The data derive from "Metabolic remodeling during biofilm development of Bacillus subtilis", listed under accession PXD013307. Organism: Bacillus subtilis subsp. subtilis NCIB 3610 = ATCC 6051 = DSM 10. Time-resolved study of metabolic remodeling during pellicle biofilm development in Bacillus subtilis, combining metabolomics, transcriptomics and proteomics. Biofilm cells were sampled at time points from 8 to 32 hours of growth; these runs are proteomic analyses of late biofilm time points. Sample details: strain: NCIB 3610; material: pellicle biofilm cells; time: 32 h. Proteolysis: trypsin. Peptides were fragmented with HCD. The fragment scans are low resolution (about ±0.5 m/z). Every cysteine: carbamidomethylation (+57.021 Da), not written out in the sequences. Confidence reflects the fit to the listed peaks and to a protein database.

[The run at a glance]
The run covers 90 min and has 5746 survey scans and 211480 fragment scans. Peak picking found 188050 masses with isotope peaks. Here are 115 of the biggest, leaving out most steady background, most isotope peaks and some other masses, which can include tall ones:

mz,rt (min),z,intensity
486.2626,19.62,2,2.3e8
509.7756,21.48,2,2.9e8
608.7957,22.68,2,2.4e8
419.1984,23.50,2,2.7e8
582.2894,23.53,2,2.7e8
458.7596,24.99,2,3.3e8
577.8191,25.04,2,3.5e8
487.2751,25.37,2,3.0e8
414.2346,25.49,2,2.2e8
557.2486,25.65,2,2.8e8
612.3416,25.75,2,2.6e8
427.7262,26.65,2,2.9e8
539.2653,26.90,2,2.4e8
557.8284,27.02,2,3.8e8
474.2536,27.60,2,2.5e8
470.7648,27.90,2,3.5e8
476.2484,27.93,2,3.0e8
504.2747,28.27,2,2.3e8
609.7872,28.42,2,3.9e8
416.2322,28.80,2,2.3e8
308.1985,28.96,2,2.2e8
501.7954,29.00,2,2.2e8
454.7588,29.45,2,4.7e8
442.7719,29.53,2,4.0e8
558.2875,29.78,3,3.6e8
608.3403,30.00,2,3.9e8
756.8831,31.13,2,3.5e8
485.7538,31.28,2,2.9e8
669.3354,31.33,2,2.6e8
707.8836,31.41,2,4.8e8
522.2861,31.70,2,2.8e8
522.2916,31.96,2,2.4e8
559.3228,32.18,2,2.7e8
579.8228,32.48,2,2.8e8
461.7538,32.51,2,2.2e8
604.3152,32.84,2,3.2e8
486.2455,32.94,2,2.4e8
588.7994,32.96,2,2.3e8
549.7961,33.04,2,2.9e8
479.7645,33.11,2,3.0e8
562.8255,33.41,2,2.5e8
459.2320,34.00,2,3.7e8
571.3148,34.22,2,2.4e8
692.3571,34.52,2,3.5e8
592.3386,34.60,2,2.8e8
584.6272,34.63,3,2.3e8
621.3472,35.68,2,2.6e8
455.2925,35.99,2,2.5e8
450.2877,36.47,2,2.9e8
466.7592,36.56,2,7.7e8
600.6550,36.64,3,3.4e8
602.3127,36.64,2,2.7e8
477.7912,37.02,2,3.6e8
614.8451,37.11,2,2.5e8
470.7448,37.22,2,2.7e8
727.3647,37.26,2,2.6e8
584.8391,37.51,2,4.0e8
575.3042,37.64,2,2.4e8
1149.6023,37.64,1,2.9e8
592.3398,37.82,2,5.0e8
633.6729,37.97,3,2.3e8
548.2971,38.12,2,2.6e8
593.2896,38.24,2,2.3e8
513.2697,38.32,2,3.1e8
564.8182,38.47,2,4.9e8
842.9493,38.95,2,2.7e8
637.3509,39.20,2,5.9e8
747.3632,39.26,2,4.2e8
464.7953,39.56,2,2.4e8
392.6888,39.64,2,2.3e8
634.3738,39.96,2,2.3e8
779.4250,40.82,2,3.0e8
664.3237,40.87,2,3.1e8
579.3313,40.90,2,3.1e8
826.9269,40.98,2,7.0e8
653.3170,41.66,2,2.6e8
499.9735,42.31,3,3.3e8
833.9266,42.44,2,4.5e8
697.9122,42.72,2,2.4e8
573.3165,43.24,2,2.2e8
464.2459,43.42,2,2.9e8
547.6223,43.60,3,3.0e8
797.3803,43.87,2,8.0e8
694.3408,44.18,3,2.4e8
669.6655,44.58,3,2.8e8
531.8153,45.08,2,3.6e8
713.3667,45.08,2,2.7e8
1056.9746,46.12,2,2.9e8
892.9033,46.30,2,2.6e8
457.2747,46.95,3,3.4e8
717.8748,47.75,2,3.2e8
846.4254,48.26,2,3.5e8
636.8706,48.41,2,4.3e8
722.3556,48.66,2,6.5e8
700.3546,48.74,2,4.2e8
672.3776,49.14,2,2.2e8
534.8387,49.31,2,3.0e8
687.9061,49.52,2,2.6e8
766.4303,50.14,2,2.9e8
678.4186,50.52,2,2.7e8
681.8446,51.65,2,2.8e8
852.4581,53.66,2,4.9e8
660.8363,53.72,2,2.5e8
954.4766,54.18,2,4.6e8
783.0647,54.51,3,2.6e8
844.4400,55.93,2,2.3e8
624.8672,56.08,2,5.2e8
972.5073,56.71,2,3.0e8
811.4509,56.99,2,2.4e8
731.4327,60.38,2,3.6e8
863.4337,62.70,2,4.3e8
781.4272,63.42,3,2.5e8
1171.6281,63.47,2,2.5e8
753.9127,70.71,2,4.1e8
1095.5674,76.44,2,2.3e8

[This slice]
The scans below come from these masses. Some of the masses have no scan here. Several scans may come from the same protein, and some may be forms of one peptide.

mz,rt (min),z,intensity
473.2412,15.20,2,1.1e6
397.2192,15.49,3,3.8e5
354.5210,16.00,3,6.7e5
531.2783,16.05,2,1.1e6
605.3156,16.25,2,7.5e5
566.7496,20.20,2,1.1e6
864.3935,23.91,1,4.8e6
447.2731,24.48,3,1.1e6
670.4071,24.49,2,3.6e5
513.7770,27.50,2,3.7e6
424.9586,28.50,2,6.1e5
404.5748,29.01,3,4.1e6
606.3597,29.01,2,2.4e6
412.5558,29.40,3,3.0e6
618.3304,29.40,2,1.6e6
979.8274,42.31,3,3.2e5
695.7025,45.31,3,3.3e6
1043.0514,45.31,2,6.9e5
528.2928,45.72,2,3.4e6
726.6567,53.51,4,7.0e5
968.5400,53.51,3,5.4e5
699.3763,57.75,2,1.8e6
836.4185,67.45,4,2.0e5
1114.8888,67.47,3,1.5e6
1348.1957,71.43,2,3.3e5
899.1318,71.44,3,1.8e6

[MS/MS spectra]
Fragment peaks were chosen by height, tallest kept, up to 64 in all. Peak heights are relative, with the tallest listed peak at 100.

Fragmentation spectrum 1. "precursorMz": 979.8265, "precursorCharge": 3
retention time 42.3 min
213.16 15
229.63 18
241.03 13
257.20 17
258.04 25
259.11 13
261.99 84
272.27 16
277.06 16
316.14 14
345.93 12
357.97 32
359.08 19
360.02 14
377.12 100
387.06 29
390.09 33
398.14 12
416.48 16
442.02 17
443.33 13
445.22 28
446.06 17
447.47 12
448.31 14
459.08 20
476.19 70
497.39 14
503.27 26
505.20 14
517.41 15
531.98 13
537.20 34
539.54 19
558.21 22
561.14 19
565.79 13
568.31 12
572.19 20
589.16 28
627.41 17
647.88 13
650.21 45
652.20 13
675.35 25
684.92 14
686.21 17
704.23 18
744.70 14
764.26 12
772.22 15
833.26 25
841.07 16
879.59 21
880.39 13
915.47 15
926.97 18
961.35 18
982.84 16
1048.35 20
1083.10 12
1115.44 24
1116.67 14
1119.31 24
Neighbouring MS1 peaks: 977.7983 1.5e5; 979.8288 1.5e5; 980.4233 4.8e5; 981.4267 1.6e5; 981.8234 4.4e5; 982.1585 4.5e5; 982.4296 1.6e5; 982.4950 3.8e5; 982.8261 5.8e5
Labelled peaks:
- 316.14: b3
- 390.09: y3
- 445.22: b4
- 537.20: y4
- 652.20: y5
- 772.22: b7
- 982.84: y16^2
- 1083.10: y18^2
- 1115.44: y9
Top hit: SVEEQQAAELPYEIPHHVNIDFSKR selected as M+1 - 0.90
From: Plipastatin synthase subunit C (ppsC, P39847)

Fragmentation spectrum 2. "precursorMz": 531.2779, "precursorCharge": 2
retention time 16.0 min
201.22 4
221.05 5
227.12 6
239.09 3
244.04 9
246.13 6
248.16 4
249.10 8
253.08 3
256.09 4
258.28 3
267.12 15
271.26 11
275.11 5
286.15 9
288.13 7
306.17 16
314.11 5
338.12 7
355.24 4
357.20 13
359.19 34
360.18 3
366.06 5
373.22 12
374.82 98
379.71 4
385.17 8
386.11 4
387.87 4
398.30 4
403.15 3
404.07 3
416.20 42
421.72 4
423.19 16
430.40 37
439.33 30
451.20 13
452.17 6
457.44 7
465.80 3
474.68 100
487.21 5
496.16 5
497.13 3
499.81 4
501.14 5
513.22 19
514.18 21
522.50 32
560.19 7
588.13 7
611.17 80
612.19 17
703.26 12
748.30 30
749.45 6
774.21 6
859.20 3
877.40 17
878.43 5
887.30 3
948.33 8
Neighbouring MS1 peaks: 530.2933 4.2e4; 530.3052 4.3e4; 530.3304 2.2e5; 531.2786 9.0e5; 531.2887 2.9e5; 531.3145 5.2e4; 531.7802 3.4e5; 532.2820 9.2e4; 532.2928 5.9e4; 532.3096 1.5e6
Labelled peaks:
- 286.15: a3
- 288.13: y2
- 306.17: y5^2
- 314.11: b3
- 359.19: y3
- 360.18: y3 isotope
- 374.82: y6^2
- 423.19: a4
- 439.33: y7^2
- 451.20: b4
- 474.68: y8^2
- 522.50: precursor-18^2
- 611.17: y5
- 612.19: y5 isotope
- 703.26: b6
- 748.30: y6
- 749.45: y6 isotope
- 774.21: b7
- 877.40: y7
- 878.43: y7 isotope
- 887.30: b8
- 948.33: y8
Top hit: LAEHHDALR - 0.80 or IAEHHDALR - 0.20
From: Plipastatin synthase subunit C (ppsC, P39847)

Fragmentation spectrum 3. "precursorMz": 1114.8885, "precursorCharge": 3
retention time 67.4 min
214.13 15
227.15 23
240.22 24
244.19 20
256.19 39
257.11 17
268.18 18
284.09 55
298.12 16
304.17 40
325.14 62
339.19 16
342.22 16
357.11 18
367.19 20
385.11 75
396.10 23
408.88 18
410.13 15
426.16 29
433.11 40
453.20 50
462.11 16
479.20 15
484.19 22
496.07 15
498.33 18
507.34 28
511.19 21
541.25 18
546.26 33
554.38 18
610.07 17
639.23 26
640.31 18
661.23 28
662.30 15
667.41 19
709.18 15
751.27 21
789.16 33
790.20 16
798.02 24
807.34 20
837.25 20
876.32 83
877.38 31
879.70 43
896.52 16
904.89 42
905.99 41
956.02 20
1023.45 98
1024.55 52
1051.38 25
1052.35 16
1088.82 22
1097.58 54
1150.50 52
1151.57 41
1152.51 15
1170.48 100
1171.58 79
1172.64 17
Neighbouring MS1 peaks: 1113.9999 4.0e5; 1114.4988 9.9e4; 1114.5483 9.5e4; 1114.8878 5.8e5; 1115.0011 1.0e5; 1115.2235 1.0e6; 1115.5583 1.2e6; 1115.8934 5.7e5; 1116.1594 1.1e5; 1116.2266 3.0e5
Labelled peaks:
- 227.15: b2
- 304.17: y2
- 433.11: y3
- 484.19: b4
- 541.25: b5
- 546.26: y4
- 661.23: y5
- 662.30: y5 isotope
- 751.27: b7
- 789.16: y6
- 790.20: y6 isotope
- 807.34: b15-18^2 or y12^2
- 876.32: y7
- 877.38: y7 isotope
- 904.89: y14^2
- 1023.45: y8
- 1024.55: y8 isotope
- 1051.38: b10
- 1052.35: b10 isotope
- 1150.50: b11
- 1151.57: b11 isotope
- 1170.48: y9
- 1171.58: y9 isotope
Top hit: IIEQGPIQGDVPWTPVQQWFFSQDIEER - 0.99
From: Plipastatin synthase subunit C (ppsC, P39847)

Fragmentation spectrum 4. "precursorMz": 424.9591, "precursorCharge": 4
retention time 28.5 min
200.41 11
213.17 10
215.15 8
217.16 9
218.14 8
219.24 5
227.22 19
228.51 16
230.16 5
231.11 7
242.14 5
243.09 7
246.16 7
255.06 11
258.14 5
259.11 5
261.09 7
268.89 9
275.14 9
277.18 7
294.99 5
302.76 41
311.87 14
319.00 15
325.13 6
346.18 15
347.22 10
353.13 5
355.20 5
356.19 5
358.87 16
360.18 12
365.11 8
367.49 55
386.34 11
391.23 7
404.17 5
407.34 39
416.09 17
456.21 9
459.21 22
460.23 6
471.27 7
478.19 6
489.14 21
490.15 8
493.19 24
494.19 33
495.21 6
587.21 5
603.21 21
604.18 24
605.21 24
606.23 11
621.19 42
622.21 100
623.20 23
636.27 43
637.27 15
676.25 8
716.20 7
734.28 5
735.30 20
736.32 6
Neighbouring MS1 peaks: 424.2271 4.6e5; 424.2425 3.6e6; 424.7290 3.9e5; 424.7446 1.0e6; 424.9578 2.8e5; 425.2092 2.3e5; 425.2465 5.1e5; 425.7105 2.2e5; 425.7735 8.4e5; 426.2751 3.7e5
Labelled peaks:
- 215.15: y2-17
- 268.89: b4^2
- 275.14: b2
- 319.00: y3
- 358.87: y6^2
- 404.17: b3-18
- 456.21: y4
- 603.21: y5
- 621.19: b10^2
- 734.28: b6-17
Top hit: HHFNQSVMLFHSGR - 0.65
From: Plipastatin synthase subunit C (ppsC, P39847), if the peptide is right

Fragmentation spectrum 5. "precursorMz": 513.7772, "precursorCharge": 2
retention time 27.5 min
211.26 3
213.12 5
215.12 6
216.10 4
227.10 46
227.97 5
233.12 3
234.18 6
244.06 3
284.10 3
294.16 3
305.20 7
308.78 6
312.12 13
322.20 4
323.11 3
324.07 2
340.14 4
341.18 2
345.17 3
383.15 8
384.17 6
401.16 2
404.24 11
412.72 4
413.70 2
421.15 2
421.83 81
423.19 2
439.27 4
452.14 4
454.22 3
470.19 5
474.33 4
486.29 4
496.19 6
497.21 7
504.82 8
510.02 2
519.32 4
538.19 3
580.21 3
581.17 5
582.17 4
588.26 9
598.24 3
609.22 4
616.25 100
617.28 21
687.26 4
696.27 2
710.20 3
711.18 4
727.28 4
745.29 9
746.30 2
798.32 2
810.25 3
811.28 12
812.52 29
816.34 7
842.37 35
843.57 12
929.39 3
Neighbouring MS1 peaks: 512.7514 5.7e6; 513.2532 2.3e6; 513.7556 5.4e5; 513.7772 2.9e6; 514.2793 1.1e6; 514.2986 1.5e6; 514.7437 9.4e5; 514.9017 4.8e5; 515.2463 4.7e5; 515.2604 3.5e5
Labelled peaks:
- 234.18: y2
- 305.20: y3
- 383.15: a4
- 404.24: y4
- 421.83: y8^2
- 504.82: precursor-18^2
- 519.32: y5
- 616.25: y6
- 617.28: y6 isotope
- 727.28: y7-18
- 745.29: y7
- 746.30: y7 isotope
- 842.37: y8
Top hit: ALPEPDVASK - 0.99
From: Plipastatin synthase subunit C (ppsC, P39847)

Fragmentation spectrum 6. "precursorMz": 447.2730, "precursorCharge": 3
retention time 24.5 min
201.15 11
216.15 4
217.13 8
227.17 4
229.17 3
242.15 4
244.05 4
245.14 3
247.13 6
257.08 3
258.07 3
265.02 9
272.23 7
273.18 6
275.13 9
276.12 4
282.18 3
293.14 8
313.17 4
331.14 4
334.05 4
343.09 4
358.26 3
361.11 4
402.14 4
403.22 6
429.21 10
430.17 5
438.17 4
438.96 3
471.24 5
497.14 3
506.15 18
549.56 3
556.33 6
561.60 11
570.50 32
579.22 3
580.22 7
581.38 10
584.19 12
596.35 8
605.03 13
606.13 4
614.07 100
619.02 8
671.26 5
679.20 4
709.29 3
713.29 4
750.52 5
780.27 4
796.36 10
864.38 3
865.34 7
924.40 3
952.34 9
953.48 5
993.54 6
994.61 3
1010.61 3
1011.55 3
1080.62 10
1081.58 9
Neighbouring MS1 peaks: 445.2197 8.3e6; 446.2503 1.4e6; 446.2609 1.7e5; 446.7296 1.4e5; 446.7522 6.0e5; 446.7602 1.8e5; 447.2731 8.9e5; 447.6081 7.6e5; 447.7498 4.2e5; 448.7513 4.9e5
Labelled peaks:
- 201.15: b2
- 275.13: y2
- 506.15: y9^2
- 556.33: y5
- 561.60: y10-18^2 or y10-17^2
- 570.50: y10^2
- 605.03: y11-18^2
- 614.07: y11^2
- 952.34: b9
- 953.48: b9 isotope
- 1010.61: y9
Top hit: LSENALRPALKK - 0.98
From: Plipastatin synthase subunit C (ppsC, P39847)

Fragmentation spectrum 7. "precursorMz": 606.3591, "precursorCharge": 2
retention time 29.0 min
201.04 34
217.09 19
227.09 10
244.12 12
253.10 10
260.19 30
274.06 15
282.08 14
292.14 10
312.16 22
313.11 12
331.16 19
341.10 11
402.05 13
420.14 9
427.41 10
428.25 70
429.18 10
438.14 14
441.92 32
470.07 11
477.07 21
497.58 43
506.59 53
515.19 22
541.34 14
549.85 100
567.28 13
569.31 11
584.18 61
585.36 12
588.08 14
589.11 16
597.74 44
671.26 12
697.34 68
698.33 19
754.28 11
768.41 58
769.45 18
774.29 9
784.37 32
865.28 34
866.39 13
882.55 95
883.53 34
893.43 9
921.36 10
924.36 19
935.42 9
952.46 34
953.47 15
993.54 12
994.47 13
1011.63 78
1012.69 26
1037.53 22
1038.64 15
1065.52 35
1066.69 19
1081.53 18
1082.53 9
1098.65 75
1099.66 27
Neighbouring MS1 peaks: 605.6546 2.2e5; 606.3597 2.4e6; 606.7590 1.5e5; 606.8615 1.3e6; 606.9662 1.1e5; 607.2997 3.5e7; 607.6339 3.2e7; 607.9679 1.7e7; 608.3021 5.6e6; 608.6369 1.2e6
Relative to scan 6, the neutral mass is about 128.09 Da lighter. Shared peaks include scan 6's b2 and b9. Moved by the same mass, divided by the ion's charge: scan 6's y5 to 428.25 (y4 here), y9 to 882.55 (y8 here), y9^2 to 441.92 (y8^2 here), y10^2 to 506.59 (y9^2 here), y11^2 to 549.85 (y10^2 here).
Labelled peaks:
- 201.04: b2
- 260.19: y2
- 312.16: b3-18
- 331.16: y3
- 428.25: y4
- 429.18: y4 isotope
- 441.92: y8^2
- 506.59: y9^2
- 515.19: b5
- 549.85: y10^2
- 567.28: y5-17
- 584.18: y5
- 585.36: y5 isotope
- 697.34: y6
- 698.33: y6 isotope
- 768.41: y7
- 769.45: y7 isotope
- 784.37: b7
- 882.55: y8
- 883.53: y8 isotope
- 935.42: b9-17
- 952.46: b9
- 953.47: b9 isotope
- 993.54: y9-18
- 994.47: y9-17
- 1011.63: y9
- 1012.69: y9 isotope
- 1037.53: a10
- 1065.52: b10
- 1066.69: b10 isotope
- 1081.53: y10-17
- 1082.53: y10-17 isotope
- 1098.65: y10
- 1099.66: y10 isotope
Top hit: LSENALRPALK - 0.99
From: Plipastatin synthase subunit C (ppsC, P39847)

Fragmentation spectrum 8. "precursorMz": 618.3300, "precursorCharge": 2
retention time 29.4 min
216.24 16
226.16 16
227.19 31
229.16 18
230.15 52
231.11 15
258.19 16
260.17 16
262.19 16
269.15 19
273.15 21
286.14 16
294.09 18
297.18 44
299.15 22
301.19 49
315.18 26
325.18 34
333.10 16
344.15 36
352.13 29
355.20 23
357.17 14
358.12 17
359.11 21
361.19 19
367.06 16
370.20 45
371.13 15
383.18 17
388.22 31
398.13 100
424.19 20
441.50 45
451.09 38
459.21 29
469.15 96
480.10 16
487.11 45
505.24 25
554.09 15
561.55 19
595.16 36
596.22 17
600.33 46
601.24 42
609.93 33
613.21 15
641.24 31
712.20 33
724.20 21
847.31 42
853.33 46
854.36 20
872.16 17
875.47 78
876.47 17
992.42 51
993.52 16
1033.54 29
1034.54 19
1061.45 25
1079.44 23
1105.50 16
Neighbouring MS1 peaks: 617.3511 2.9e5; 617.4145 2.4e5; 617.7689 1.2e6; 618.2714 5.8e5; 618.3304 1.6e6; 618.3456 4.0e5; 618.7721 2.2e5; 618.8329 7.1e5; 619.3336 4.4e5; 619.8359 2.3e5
Labelled peaks:
- 227.19: b2
- 355.20: a3
- 361.19: y2
- 383.18: b3
- 505.24: y7^2
- 595.16: y4
- 596.22: y4 isotope
- 641.24: b5
- 712.20: b6
- 724.20: y5
- 853.33: y6
- 854.36: y6 isotope
- 875.47: b7
- 876.47: b7 isotope
- 1061.45: b8
- 1105.50: y8-17
Top hit: LIREEAYWR - 0.99
From: Plipastatin synthase subunit C (ppsC, P39847)

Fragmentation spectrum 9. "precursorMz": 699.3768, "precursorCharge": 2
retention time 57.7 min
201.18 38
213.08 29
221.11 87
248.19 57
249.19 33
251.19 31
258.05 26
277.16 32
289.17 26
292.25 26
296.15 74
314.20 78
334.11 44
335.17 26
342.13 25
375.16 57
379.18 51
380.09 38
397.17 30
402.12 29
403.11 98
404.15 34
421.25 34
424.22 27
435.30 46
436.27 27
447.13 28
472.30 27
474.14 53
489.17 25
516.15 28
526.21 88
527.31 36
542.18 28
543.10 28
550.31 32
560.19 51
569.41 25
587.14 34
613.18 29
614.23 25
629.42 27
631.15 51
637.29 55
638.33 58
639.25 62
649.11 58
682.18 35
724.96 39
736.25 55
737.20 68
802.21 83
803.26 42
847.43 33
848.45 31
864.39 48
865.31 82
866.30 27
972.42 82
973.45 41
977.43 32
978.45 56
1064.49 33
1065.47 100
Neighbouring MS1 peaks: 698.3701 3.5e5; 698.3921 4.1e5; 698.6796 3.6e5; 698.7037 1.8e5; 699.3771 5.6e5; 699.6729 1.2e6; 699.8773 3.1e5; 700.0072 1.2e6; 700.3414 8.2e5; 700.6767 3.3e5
Labelled peaks:
- 221.11: b2
- 334.11: b3
- 403.11: b4-18
- 404.15: b4-18 isotope
- 421.25: b4
- 435.30: y3
- 489.17: y8^2
- 516.15: b5-18
- 550.31: y4
- 637.29: y5
- 736.25: y6
- 864.39: y7
- 977.43: y8
- 1064.49: y9
Top hit: YGLSLQVSDLFR - 0.99
From: Plipastatin synthase subunit C (ppsC, P39847)

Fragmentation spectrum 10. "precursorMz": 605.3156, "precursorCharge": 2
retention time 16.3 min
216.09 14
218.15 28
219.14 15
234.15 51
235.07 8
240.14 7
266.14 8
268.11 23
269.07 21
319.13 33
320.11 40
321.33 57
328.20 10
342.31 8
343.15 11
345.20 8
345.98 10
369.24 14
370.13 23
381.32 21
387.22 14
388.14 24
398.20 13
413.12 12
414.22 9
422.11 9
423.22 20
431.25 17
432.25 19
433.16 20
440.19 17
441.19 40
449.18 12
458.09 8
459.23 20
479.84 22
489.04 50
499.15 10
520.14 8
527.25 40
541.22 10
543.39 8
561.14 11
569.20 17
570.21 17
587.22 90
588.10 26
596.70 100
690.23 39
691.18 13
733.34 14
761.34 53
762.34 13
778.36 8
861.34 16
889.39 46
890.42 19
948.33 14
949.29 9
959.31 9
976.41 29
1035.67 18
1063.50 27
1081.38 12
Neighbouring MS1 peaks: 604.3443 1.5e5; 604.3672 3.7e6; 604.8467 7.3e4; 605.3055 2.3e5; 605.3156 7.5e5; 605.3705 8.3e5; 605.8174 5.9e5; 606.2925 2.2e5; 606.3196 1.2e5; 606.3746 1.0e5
Labelled peaks:
- 216.09: y2-18
- 234.15: y2
- 321.33: y3
- 342.31: y6^2
- 370.13: a3
- 381.32: b6^2 or b3-17
- 398.20: b3
- 449.18: y4
- 520.14: y5
- 527.25: b4
- 596.70: precursor-18^2
- 690.23: b5
- 691.18: b5 isotope
- 733.34: a6
- 761.34: b6
- 762.34: b6 isotope
- 889.39: b7
- 890.42: b7 isotope
- 976.41: b8
- 1063.50: b9
Top hit: RIQEYAQSSK - 0.99
From: Plipastatin synthase subunit C (ppsC, P39847)

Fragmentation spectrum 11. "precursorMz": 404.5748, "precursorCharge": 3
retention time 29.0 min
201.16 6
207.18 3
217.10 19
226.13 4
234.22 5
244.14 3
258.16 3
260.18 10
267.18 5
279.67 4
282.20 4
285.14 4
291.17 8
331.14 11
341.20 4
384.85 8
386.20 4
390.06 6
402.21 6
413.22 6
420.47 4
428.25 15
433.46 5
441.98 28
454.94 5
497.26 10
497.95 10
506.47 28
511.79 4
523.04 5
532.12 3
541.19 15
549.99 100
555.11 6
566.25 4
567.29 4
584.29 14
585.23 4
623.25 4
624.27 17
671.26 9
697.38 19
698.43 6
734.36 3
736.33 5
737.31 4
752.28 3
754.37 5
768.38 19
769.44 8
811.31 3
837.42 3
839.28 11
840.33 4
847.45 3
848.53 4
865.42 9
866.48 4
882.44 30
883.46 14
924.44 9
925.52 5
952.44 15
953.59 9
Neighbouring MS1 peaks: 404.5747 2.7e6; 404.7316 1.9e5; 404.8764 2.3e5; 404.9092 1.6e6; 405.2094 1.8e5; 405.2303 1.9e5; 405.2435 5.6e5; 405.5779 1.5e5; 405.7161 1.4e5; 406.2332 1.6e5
Same neutral mass as scan 7, in a different charge state and at about the same time. Recurring here: scan 7's y4, y5, y6, y7, y8, y8^2, y9^2 and y10^2.
Labelled peaks:
- 201.16: b2
- 258.16: b5^2
- 260.18: y2
- 331.14: y3
- 384.85: y7^2
- 428.25: y4
- 441.98: y8^2
- 506.47: y9^2
- 541.19: y10-17^2 or y10-18^2
- 549.99: y10^2
- 567.29: y5-17
- 584.29: y5
- 585.23: y5 isotope
- 697.38: y6
- 698.43: y6 isotope
- 768.38: y7
- 769.44: y7 isotope
- 865.42: y8-17
- 866.48: y8-17 isotope
- 882.44: y8
- 883.46: y8 isotope
- 952.44: b9
- 953.59: b9 isotope
Top hit: LSENALRPALK - 0.99
From: Plipastatin synthase subunit C (ppsC, P39847)

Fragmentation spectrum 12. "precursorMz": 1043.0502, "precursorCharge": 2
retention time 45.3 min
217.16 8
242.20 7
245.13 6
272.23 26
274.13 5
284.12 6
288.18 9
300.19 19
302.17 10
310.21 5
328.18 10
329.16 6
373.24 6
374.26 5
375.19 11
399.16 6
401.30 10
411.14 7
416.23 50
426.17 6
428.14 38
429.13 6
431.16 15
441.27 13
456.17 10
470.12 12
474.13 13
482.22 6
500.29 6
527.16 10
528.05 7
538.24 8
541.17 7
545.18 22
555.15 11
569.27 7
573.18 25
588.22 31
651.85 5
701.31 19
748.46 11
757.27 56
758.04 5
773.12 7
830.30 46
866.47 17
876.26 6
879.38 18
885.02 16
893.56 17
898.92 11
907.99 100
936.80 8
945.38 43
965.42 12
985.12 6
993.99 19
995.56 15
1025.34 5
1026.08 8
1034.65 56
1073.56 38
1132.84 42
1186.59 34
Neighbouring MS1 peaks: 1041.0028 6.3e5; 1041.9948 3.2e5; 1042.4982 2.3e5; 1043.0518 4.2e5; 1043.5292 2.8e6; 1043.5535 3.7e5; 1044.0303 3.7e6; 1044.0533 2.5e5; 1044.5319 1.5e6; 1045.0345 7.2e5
Labelled peaks:
- 272.23: a2
- 288.18: y2
- 300.19: b2
- 375.19: y3
- 411.14: b3-17
- 428.14: b3
- 429.13: b3 isotope
- 538.24: y4
- 651.85: y11^2
- 773.12: y13^2
- 866.47: y7
- 893.56: y15^2
- 995.56: y8
- 1073.56: b9-17
- 1132.84: y9
Top hit: WIQINQGIHESQLYSLR - 0.99
From: Plipastatin synthase subunit C (ppsC, P39847)

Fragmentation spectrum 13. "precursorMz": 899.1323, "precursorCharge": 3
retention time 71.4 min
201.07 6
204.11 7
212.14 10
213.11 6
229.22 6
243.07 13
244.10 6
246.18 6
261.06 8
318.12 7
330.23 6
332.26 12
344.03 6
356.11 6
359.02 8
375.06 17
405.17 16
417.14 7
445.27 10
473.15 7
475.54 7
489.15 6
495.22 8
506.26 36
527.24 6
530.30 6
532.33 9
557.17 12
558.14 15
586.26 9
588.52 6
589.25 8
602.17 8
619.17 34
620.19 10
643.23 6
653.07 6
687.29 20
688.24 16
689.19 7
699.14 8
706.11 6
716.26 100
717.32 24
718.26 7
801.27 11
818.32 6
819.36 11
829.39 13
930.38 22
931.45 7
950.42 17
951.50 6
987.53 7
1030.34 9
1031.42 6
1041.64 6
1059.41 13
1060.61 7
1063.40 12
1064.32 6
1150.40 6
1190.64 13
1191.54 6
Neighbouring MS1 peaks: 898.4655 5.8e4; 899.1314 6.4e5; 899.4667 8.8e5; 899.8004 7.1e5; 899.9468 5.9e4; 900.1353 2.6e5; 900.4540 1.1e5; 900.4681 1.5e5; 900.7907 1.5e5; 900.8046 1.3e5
Labelled peaks:
- 201.07: b2
- 204.11: y2
- 318.12: y3
- 405.17: y4
- 489.15: y5-17
- 506.26: y5
- 530.30: y10^2
- 557.17: b5-18
- 558.14: b5-17
- 602.17: y6-17
- 619.17: y6
- 620.19: y6 isotope
- 699.14: y7-17
- 706.11: b6
- 716.26: y7
- 717.32: y7 isotope
- 801.27: b7-18
- 819.36: b7
- 829.39: y8
- 930.38: y9
- 931.45: y9 isotope
- 987.53: b9
- 1059.41: y10
- 1150.40: b10
- 1190.64: y11
- 1191.54: y11 isotope
Top hit: SLPNYMIPAYIIEMETLPLTSNGK - 0.99
From: Plipastatin synthase subunit C (ppsC, P39847)

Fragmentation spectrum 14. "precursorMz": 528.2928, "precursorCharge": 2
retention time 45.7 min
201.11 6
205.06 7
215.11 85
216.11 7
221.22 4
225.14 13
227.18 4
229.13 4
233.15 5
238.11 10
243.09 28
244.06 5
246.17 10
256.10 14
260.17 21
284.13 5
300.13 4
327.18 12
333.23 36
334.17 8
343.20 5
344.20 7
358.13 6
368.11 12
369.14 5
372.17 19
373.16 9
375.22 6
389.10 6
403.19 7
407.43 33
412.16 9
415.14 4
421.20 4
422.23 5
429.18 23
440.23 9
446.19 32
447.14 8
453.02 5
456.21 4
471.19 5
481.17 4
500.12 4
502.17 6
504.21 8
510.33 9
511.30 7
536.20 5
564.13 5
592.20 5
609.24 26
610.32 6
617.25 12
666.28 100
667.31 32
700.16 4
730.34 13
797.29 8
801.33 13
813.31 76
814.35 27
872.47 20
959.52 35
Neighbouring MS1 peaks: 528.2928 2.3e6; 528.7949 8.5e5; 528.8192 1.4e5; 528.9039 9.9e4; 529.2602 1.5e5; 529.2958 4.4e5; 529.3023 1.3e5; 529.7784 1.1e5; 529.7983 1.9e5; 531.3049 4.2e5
Labelled peaks:
- 215.11: a2
- 225.14: b2-18
- 229.13: y2-17
- 243.09: b2
- 246.17: y2
- 333.23: y3
- 372.17: b3-18
- 407.43: y7^2
- 429.18: y4-17 or b4-18
- 446.19: y4
- 447.14: b4
- 609.24: y5
- 666.28: y6
- 667.31: y6 isotope
- 813.31: y7
- 814.35: y7 isotope
Top hit: ELFGYISVK - 0.99
From: Plipastatin synthase subunit C (ppsC, P39847)

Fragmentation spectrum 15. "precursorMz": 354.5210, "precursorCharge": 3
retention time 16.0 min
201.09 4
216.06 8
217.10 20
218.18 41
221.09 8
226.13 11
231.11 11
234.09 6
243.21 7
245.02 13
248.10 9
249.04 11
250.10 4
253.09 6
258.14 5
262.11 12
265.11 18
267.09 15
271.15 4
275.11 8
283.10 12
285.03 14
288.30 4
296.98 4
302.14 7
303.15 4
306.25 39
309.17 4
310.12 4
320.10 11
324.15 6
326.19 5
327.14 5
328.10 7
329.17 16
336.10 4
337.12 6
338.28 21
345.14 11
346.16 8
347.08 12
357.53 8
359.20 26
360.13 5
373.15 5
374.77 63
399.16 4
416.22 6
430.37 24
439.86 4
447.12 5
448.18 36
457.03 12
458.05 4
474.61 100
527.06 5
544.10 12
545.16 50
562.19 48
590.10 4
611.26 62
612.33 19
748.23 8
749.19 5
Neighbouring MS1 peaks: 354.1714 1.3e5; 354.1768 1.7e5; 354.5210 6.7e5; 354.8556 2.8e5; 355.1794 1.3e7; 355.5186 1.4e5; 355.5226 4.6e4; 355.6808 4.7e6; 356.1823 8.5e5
Labelled peaks:
- 217.10: b4-18^2
- 226.13: b4^2
- 288.30: y2
- 306.25: y5^2
- 359.20: y3
- 360.13: y3 isotope
- 374.77: y6^2
- 430.37: y7-18^2
- 474.61: y8^2
- 611.26: y5
- 612.33: y5 isotope
- 748.23: y6
- 749.19: y6 isotope
Top hit: LAEHHDALR - 0.75 or IAEHHDALR - 0.15
From: Plipastatin synthase subunit C (ppsC, P39847)

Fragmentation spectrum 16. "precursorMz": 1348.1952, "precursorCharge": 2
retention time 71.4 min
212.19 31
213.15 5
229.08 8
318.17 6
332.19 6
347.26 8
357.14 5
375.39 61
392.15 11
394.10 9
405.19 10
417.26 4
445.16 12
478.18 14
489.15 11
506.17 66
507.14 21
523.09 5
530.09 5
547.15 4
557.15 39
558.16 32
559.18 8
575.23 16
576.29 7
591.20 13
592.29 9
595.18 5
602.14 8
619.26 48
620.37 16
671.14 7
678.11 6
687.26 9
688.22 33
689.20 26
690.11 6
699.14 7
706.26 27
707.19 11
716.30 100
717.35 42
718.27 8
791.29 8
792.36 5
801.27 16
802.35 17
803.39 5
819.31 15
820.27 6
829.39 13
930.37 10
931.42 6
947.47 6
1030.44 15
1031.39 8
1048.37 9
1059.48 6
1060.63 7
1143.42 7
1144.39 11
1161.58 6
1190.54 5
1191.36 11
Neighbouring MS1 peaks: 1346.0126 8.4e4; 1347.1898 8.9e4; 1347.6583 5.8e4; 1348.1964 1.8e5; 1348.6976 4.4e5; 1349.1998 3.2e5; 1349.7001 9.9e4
The same neutral mass as scan 13, at another charge and at about the same time. Shared peaks include scan 13's y4, y5, y6, y7, y8, y9, y10 and y11.
Labelled peaks:
- 318.17: y3
- 394.10: b4-18
- 405.19: y4
- 489.15: y5-17
- 506.17: y5
- 507.14: y5 isotope
- 547.15: a5
- 557.15: b5-18
- 575.23: b5
- 576.29: b5 isotope
- 602.14: y6-17
- 619.26: y6
- 620.37: y6 isotope
- 688.22: b6-18
- 706.26: b6
- 707.19: b6 isotope
- 716.30: y7
- 717.35: y7 isotope
- 791.29: a7
- 801.27: b7-18
- 802.35: b7-17
- 803.39: b7-17 isotope
- 819.31: b7
- 820.27: b7 isotope
- 829.39: y8
- 930.37: y9
- 931.42: y9 isotope
- 1059.48: y10
- 1190.54: y11
Top hit: SLPNYMIPAYIIEMETLPLTSNGK - 0.99
From: Plipastatin synthase subunit C (ppsC, P39847)

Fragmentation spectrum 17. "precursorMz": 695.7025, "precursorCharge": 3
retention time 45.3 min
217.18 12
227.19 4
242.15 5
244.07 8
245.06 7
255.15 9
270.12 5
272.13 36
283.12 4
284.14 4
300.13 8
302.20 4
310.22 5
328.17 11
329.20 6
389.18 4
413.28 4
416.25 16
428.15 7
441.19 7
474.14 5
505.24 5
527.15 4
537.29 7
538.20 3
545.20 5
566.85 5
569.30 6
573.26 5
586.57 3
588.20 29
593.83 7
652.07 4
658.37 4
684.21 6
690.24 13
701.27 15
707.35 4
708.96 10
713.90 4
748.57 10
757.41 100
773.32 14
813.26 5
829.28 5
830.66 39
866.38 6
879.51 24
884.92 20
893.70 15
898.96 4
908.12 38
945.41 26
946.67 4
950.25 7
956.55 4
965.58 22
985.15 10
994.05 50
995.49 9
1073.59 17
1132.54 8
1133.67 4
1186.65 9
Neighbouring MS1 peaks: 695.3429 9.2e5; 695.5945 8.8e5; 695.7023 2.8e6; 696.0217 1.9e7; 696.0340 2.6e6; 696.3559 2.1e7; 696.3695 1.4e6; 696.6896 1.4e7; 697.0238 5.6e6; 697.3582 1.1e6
Same neutral mass as scan 12, at another charge and at about the same time. Shared peaks include that scan's b2, b3, y7, y8, y9, y11^2, y13^2 and y15^2.
Labelled peaks:
- 272.13: a2
- 300.13: b2
- 328.17: b5^2
- 416.25: y10^3
- 428.15: b3
- 566.85: y9^2
- 652.07: y11^2
- 708.96: b12-18^2
- 773.32: y13^2
- 866.38: y7
- 884.92: y15-17^2 or y15-18^2
- 893.70: y15^2
- 950.25: y16^2
- 995.49: y8
- 1073.59: b9-17
- 1132.54: y9
- 1133.67: y9 isotope
Top hit: WIQINQGIHESQLYSLR - 0.99
From: Plipastatin synthase subunit C (ppsC, P39847)

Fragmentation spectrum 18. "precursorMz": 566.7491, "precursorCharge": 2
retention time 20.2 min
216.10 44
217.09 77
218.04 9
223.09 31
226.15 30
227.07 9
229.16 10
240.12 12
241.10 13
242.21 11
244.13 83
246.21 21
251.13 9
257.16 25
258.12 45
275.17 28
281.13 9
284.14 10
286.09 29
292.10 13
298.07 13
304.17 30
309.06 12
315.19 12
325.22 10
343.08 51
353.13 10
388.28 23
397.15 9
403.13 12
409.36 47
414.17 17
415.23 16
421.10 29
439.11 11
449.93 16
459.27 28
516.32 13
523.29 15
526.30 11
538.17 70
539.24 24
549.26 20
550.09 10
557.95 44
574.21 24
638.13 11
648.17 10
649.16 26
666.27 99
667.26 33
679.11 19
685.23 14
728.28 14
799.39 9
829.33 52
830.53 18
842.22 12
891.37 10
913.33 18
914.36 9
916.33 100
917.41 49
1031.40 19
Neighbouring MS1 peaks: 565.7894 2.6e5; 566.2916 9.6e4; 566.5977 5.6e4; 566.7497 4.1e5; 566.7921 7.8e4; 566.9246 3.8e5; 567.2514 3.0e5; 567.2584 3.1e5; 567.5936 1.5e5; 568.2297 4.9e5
Labelled peaks:
- 217.09: b2
- 246.21: y2
- 286.09: b3-18
- 304.17: b3
- 409.36: y3
- 516.32: y8^2
- 538.17: y4
- 539.24: y4 isotope
- 557.95: precursor-18^2
- 666.27: y5
- 667.26: y5 isotope
- 829.33: y6
- 916.33: y7
- 917.41: y7 isotope
- 1031.40: y8
Top hit: TDSYQEYAR - 0.99
From: Plipastatin synthase subunit C (ppsC, P39847)

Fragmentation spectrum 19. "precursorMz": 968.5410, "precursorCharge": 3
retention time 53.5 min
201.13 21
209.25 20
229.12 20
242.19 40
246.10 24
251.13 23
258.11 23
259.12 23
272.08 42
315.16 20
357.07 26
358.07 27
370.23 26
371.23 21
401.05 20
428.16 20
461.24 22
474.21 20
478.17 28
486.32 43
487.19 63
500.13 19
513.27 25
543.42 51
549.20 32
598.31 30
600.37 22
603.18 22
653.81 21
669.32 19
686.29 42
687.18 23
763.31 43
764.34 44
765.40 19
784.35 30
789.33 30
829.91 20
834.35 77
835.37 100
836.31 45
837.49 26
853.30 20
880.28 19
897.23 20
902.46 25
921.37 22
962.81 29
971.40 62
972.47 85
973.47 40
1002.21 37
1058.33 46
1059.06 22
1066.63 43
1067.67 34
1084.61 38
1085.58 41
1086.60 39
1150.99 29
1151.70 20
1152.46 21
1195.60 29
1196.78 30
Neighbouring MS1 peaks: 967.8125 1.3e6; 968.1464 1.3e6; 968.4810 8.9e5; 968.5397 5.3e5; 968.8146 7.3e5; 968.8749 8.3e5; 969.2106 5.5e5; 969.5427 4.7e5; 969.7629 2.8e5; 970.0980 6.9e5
Labelled peaks:
- 242.19: b2
- 370.23: b3
- 461.24: y4-17
- 478.17: y4
- 513.27: b9^2
- 549.20: y5
- 598.31: b5
- 669.32: b6
- 686.29: y6
- 687.18: y6 isotope
- 784.35: b7
- 962.81: precursor-18^3
- 1066.63: y10
- 1067.67: y10 isotope
- 1195.60: y11
Top hit: IKQEVADLQQSINLQEGPLLHAALFK - 0.90
From: Plipastatin synthase subunit C (ppsC, P39847)

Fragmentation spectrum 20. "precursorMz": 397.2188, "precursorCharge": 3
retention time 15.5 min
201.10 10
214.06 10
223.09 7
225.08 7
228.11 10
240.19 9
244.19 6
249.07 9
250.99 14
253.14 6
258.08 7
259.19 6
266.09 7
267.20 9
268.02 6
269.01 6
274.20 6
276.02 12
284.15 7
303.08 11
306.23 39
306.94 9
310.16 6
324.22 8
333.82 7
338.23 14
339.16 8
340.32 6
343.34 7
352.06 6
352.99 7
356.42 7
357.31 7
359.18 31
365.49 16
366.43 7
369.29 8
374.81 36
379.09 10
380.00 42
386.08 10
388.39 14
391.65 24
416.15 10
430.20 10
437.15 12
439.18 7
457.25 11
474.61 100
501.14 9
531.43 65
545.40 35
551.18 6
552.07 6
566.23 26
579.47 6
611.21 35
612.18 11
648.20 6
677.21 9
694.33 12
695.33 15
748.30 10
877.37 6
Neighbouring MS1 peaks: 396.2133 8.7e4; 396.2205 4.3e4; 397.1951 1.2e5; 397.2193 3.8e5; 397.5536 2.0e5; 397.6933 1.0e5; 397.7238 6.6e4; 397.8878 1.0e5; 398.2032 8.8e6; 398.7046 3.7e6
Labelled peaks:
- 214.06: a2
- 225.08: b2-17
- 306.23: y5^2
- 359.18: y3
- 374.81: y6^2
- 416.15: b7^2
- 439.18: y7^2
- 457.25: y4-17
- 474.61: y8^2
- 531.43: y9^2
- 579.47: b5
- 611.21: y5
- 612.18: y5 isotope
- 748.30: y6
- 877.37: y7
Top hit: KLAEHHDALR - 0.80 or KIAEHHDALR - 0.20
From: Plipastatin synthase subunit C (ppsC, P39847)

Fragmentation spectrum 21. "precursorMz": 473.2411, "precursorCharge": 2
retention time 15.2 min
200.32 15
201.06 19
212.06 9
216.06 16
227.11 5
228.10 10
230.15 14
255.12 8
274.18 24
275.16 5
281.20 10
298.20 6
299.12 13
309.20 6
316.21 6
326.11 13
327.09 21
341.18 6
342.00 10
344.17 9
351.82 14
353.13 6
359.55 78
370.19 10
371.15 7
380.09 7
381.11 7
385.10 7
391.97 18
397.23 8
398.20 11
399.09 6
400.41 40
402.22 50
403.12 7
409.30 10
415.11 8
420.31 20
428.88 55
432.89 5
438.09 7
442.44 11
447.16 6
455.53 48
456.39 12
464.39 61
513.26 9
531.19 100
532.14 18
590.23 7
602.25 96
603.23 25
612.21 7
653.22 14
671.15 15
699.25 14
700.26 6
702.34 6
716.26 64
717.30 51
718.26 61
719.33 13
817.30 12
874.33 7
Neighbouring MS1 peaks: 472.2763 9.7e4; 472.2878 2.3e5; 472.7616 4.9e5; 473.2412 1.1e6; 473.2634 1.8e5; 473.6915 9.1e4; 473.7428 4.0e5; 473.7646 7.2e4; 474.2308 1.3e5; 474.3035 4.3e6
Labelled peaks:
- 212.06: b3-18
- 230.15: b3
- 274.18: y2
- 316.21: a4
- 326.11: b4-18
- 327.09: b4-17
- 344.17: b4
- 385.10: y3-17
- 397.23: b5-18
- 398.20: b5-17
- 402.22: y3
- 403.12: y3 isotope
- 409.30: y7^2
- 415.11: b5
- 464.39: precursor-18^2
- 513.26: y4-18
- 531.19: y4
- 532.14: y4 isotope
- 602.25: y5
- 603.23: y5 isotope
- 699.25: y6-17
- 700.26: y6-17 isotope
- 716.26: y6
- 817.30: y7
- 874.33: y8
Top hit: AGTNAEQVR - 0.99
From: Plipastatin synthase subunit C (ppsC, P39847)

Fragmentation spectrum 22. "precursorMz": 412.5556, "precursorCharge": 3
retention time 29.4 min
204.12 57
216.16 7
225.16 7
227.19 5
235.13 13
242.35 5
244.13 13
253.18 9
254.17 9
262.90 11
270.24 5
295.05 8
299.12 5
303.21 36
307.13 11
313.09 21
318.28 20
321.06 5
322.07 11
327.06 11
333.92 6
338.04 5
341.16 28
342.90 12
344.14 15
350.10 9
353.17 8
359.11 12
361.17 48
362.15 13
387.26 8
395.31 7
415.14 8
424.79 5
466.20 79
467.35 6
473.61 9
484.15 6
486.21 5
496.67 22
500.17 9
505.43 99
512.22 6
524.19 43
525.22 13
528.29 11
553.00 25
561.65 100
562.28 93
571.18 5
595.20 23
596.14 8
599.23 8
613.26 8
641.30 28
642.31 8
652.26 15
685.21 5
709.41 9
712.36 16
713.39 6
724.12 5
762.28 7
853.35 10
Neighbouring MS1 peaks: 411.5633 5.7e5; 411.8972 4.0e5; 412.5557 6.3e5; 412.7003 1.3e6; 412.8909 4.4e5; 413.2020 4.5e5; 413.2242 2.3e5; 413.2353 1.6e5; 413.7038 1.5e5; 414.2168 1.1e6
The same neutral mass as scan 8, at another charge and at about the same time. Shared peaks include scan 8's b2, b5, b6, y2, y4, y6 and y7^2.
Labelled peaks:
- 227.19: b2
- 321.06: b5^2
- 344.14: y2-17
- 361.17: y2
- 362.15: y2 isotope
- 505.43: y7^2
- 512.22: b4
- 524.19: y3
- 525.22: y3 isotope
- 561.65: y8^2
- 595.20: y4
- 596.14: y4 isotope
- 641.30: b5
- 642.31: b5 isotope
- 712.36: b6
- 713.39: b6 isotope
- 853.35: y6
Top hit: LIREEAYWR - 0.99
From: Plipastatin synthase subunit C (ppsC, P39847)

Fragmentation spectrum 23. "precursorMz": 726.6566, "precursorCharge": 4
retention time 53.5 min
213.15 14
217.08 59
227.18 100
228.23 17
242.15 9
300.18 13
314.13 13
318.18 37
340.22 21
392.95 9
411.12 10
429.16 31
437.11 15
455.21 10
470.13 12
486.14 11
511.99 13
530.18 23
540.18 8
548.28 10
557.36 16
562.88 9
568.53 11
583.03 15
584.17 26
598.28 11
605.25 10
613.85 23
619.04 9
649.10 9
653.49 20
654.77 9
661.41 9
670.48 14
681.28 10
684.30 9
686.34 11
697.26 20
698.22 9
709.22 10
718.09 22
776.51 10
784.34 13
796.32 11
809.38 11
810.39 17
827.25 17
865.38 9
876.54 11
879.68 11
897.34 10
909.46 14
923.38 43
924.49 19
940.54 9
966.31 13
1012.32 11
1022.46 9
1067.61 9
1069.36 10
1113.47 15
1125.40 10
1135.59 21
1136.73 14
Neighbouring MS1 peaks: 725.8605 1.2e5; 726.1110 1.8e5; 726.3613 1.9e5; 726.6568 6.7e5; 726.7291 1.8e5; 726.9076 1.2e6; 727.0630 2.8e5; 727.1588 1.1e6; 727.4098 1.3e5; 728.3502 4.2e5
The same neutral mass as scan 19, at another charge and at about the same time. The peaks in common include scan 19's b2, b5, b7 and y6.
Labelled peaks:
- 242.15: b2
- 392.95: b7^2
- 598.28: b5
- 686.34: y6
- 784.34: b7
- 897.34: b8
- 1135.59: b10-18
- 1136.73: b10-18 isotope
Top hit: IKQEVADLQQSINLQEGPLLHAALFK - 0.90
From: Plipastatin synthase subunit C (ppsC, P39847)

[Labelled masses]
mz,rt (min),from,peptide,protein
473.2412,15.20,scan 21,AGTNAEQVR,ppsC
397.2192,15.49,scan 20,KLAEHHDALR (I or L uncertain),ppsC
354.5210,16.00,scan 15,LAEHHDALR (I or L uncertain),ppsC
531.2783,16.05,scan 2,LAEHHDALR (I or L uncertain),ppsC
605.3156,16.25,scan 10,RIQEYAQSSK,ppsC
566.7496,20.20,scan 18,TDSYQEYAR,ppsC
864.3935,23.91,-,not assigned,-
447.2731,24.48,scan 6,LSENALRPALKK,ppsC
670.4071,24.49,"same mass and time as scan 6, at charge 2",LSENALRPALKK,ppsC
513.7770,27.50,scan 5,ALPEPDVASK,ppsC
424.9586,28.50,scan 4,HHFNQSVMLFHSGR (uncertain),"ppsC, if the peptide is right"
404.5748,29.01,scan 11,LSENALRPALK,ppsC
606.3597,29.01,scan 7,LSENALRPALK,ppsC
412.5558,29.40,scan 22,LIREEAYWR,ppsC
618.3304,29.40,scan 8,LIREEAYWR,ppsC
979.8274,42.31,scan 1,SVEEQQAAELPYEIPHHVNIDFSKR selected as M+1,ppsC
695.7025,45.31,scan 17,WIQINQGIHESQLYSLR,ppsC
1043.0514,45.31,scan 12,WIQINQGIHESQLYSLR,ppsC
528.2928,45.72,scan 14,ELFGYISVK,ppsC
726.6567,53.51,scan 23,IKQEVADLQQSINLQEGPLLHAALFK,ppsC
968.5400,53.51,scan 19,IKQEVADLQQSINLQEGPLLHAALFK,ppsC
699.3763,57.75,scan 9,YGLSLQVSDLFR,ppsC
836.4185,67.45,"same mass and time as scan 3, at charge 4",IIEQGPIQGDVPWTPVQQWFFSQDIEER,ppsC
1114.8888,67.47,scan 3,IIEQGPIQGDVPWTPVQQWFFSQDIEER,ppsC
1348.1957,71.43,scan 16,SLPNYMIPAYIIEMETLPLTSNGK,ppsC
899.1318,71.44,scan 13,SLPNYMIPAYIIEMETLPLTSNGK,ppsC

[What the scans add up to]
- Scans 1, 2, 3, 5, 6, 7, 8, 9, 10, 11, 12, 13, 14, 15, 16, 17, 18, 19, 20, 21, 22 and 23: 16 peptides of Plipastatin synthase subunit C (ppsC, P39847). These scans cover residues 1938-1955, 1961-1984, 1989-1998, 2051-2062, 2079-2106, 2121-2141, 2151-2167, 2182-2207 and 2254-2306 of its 2555 residues. Scan 4 may belong here too.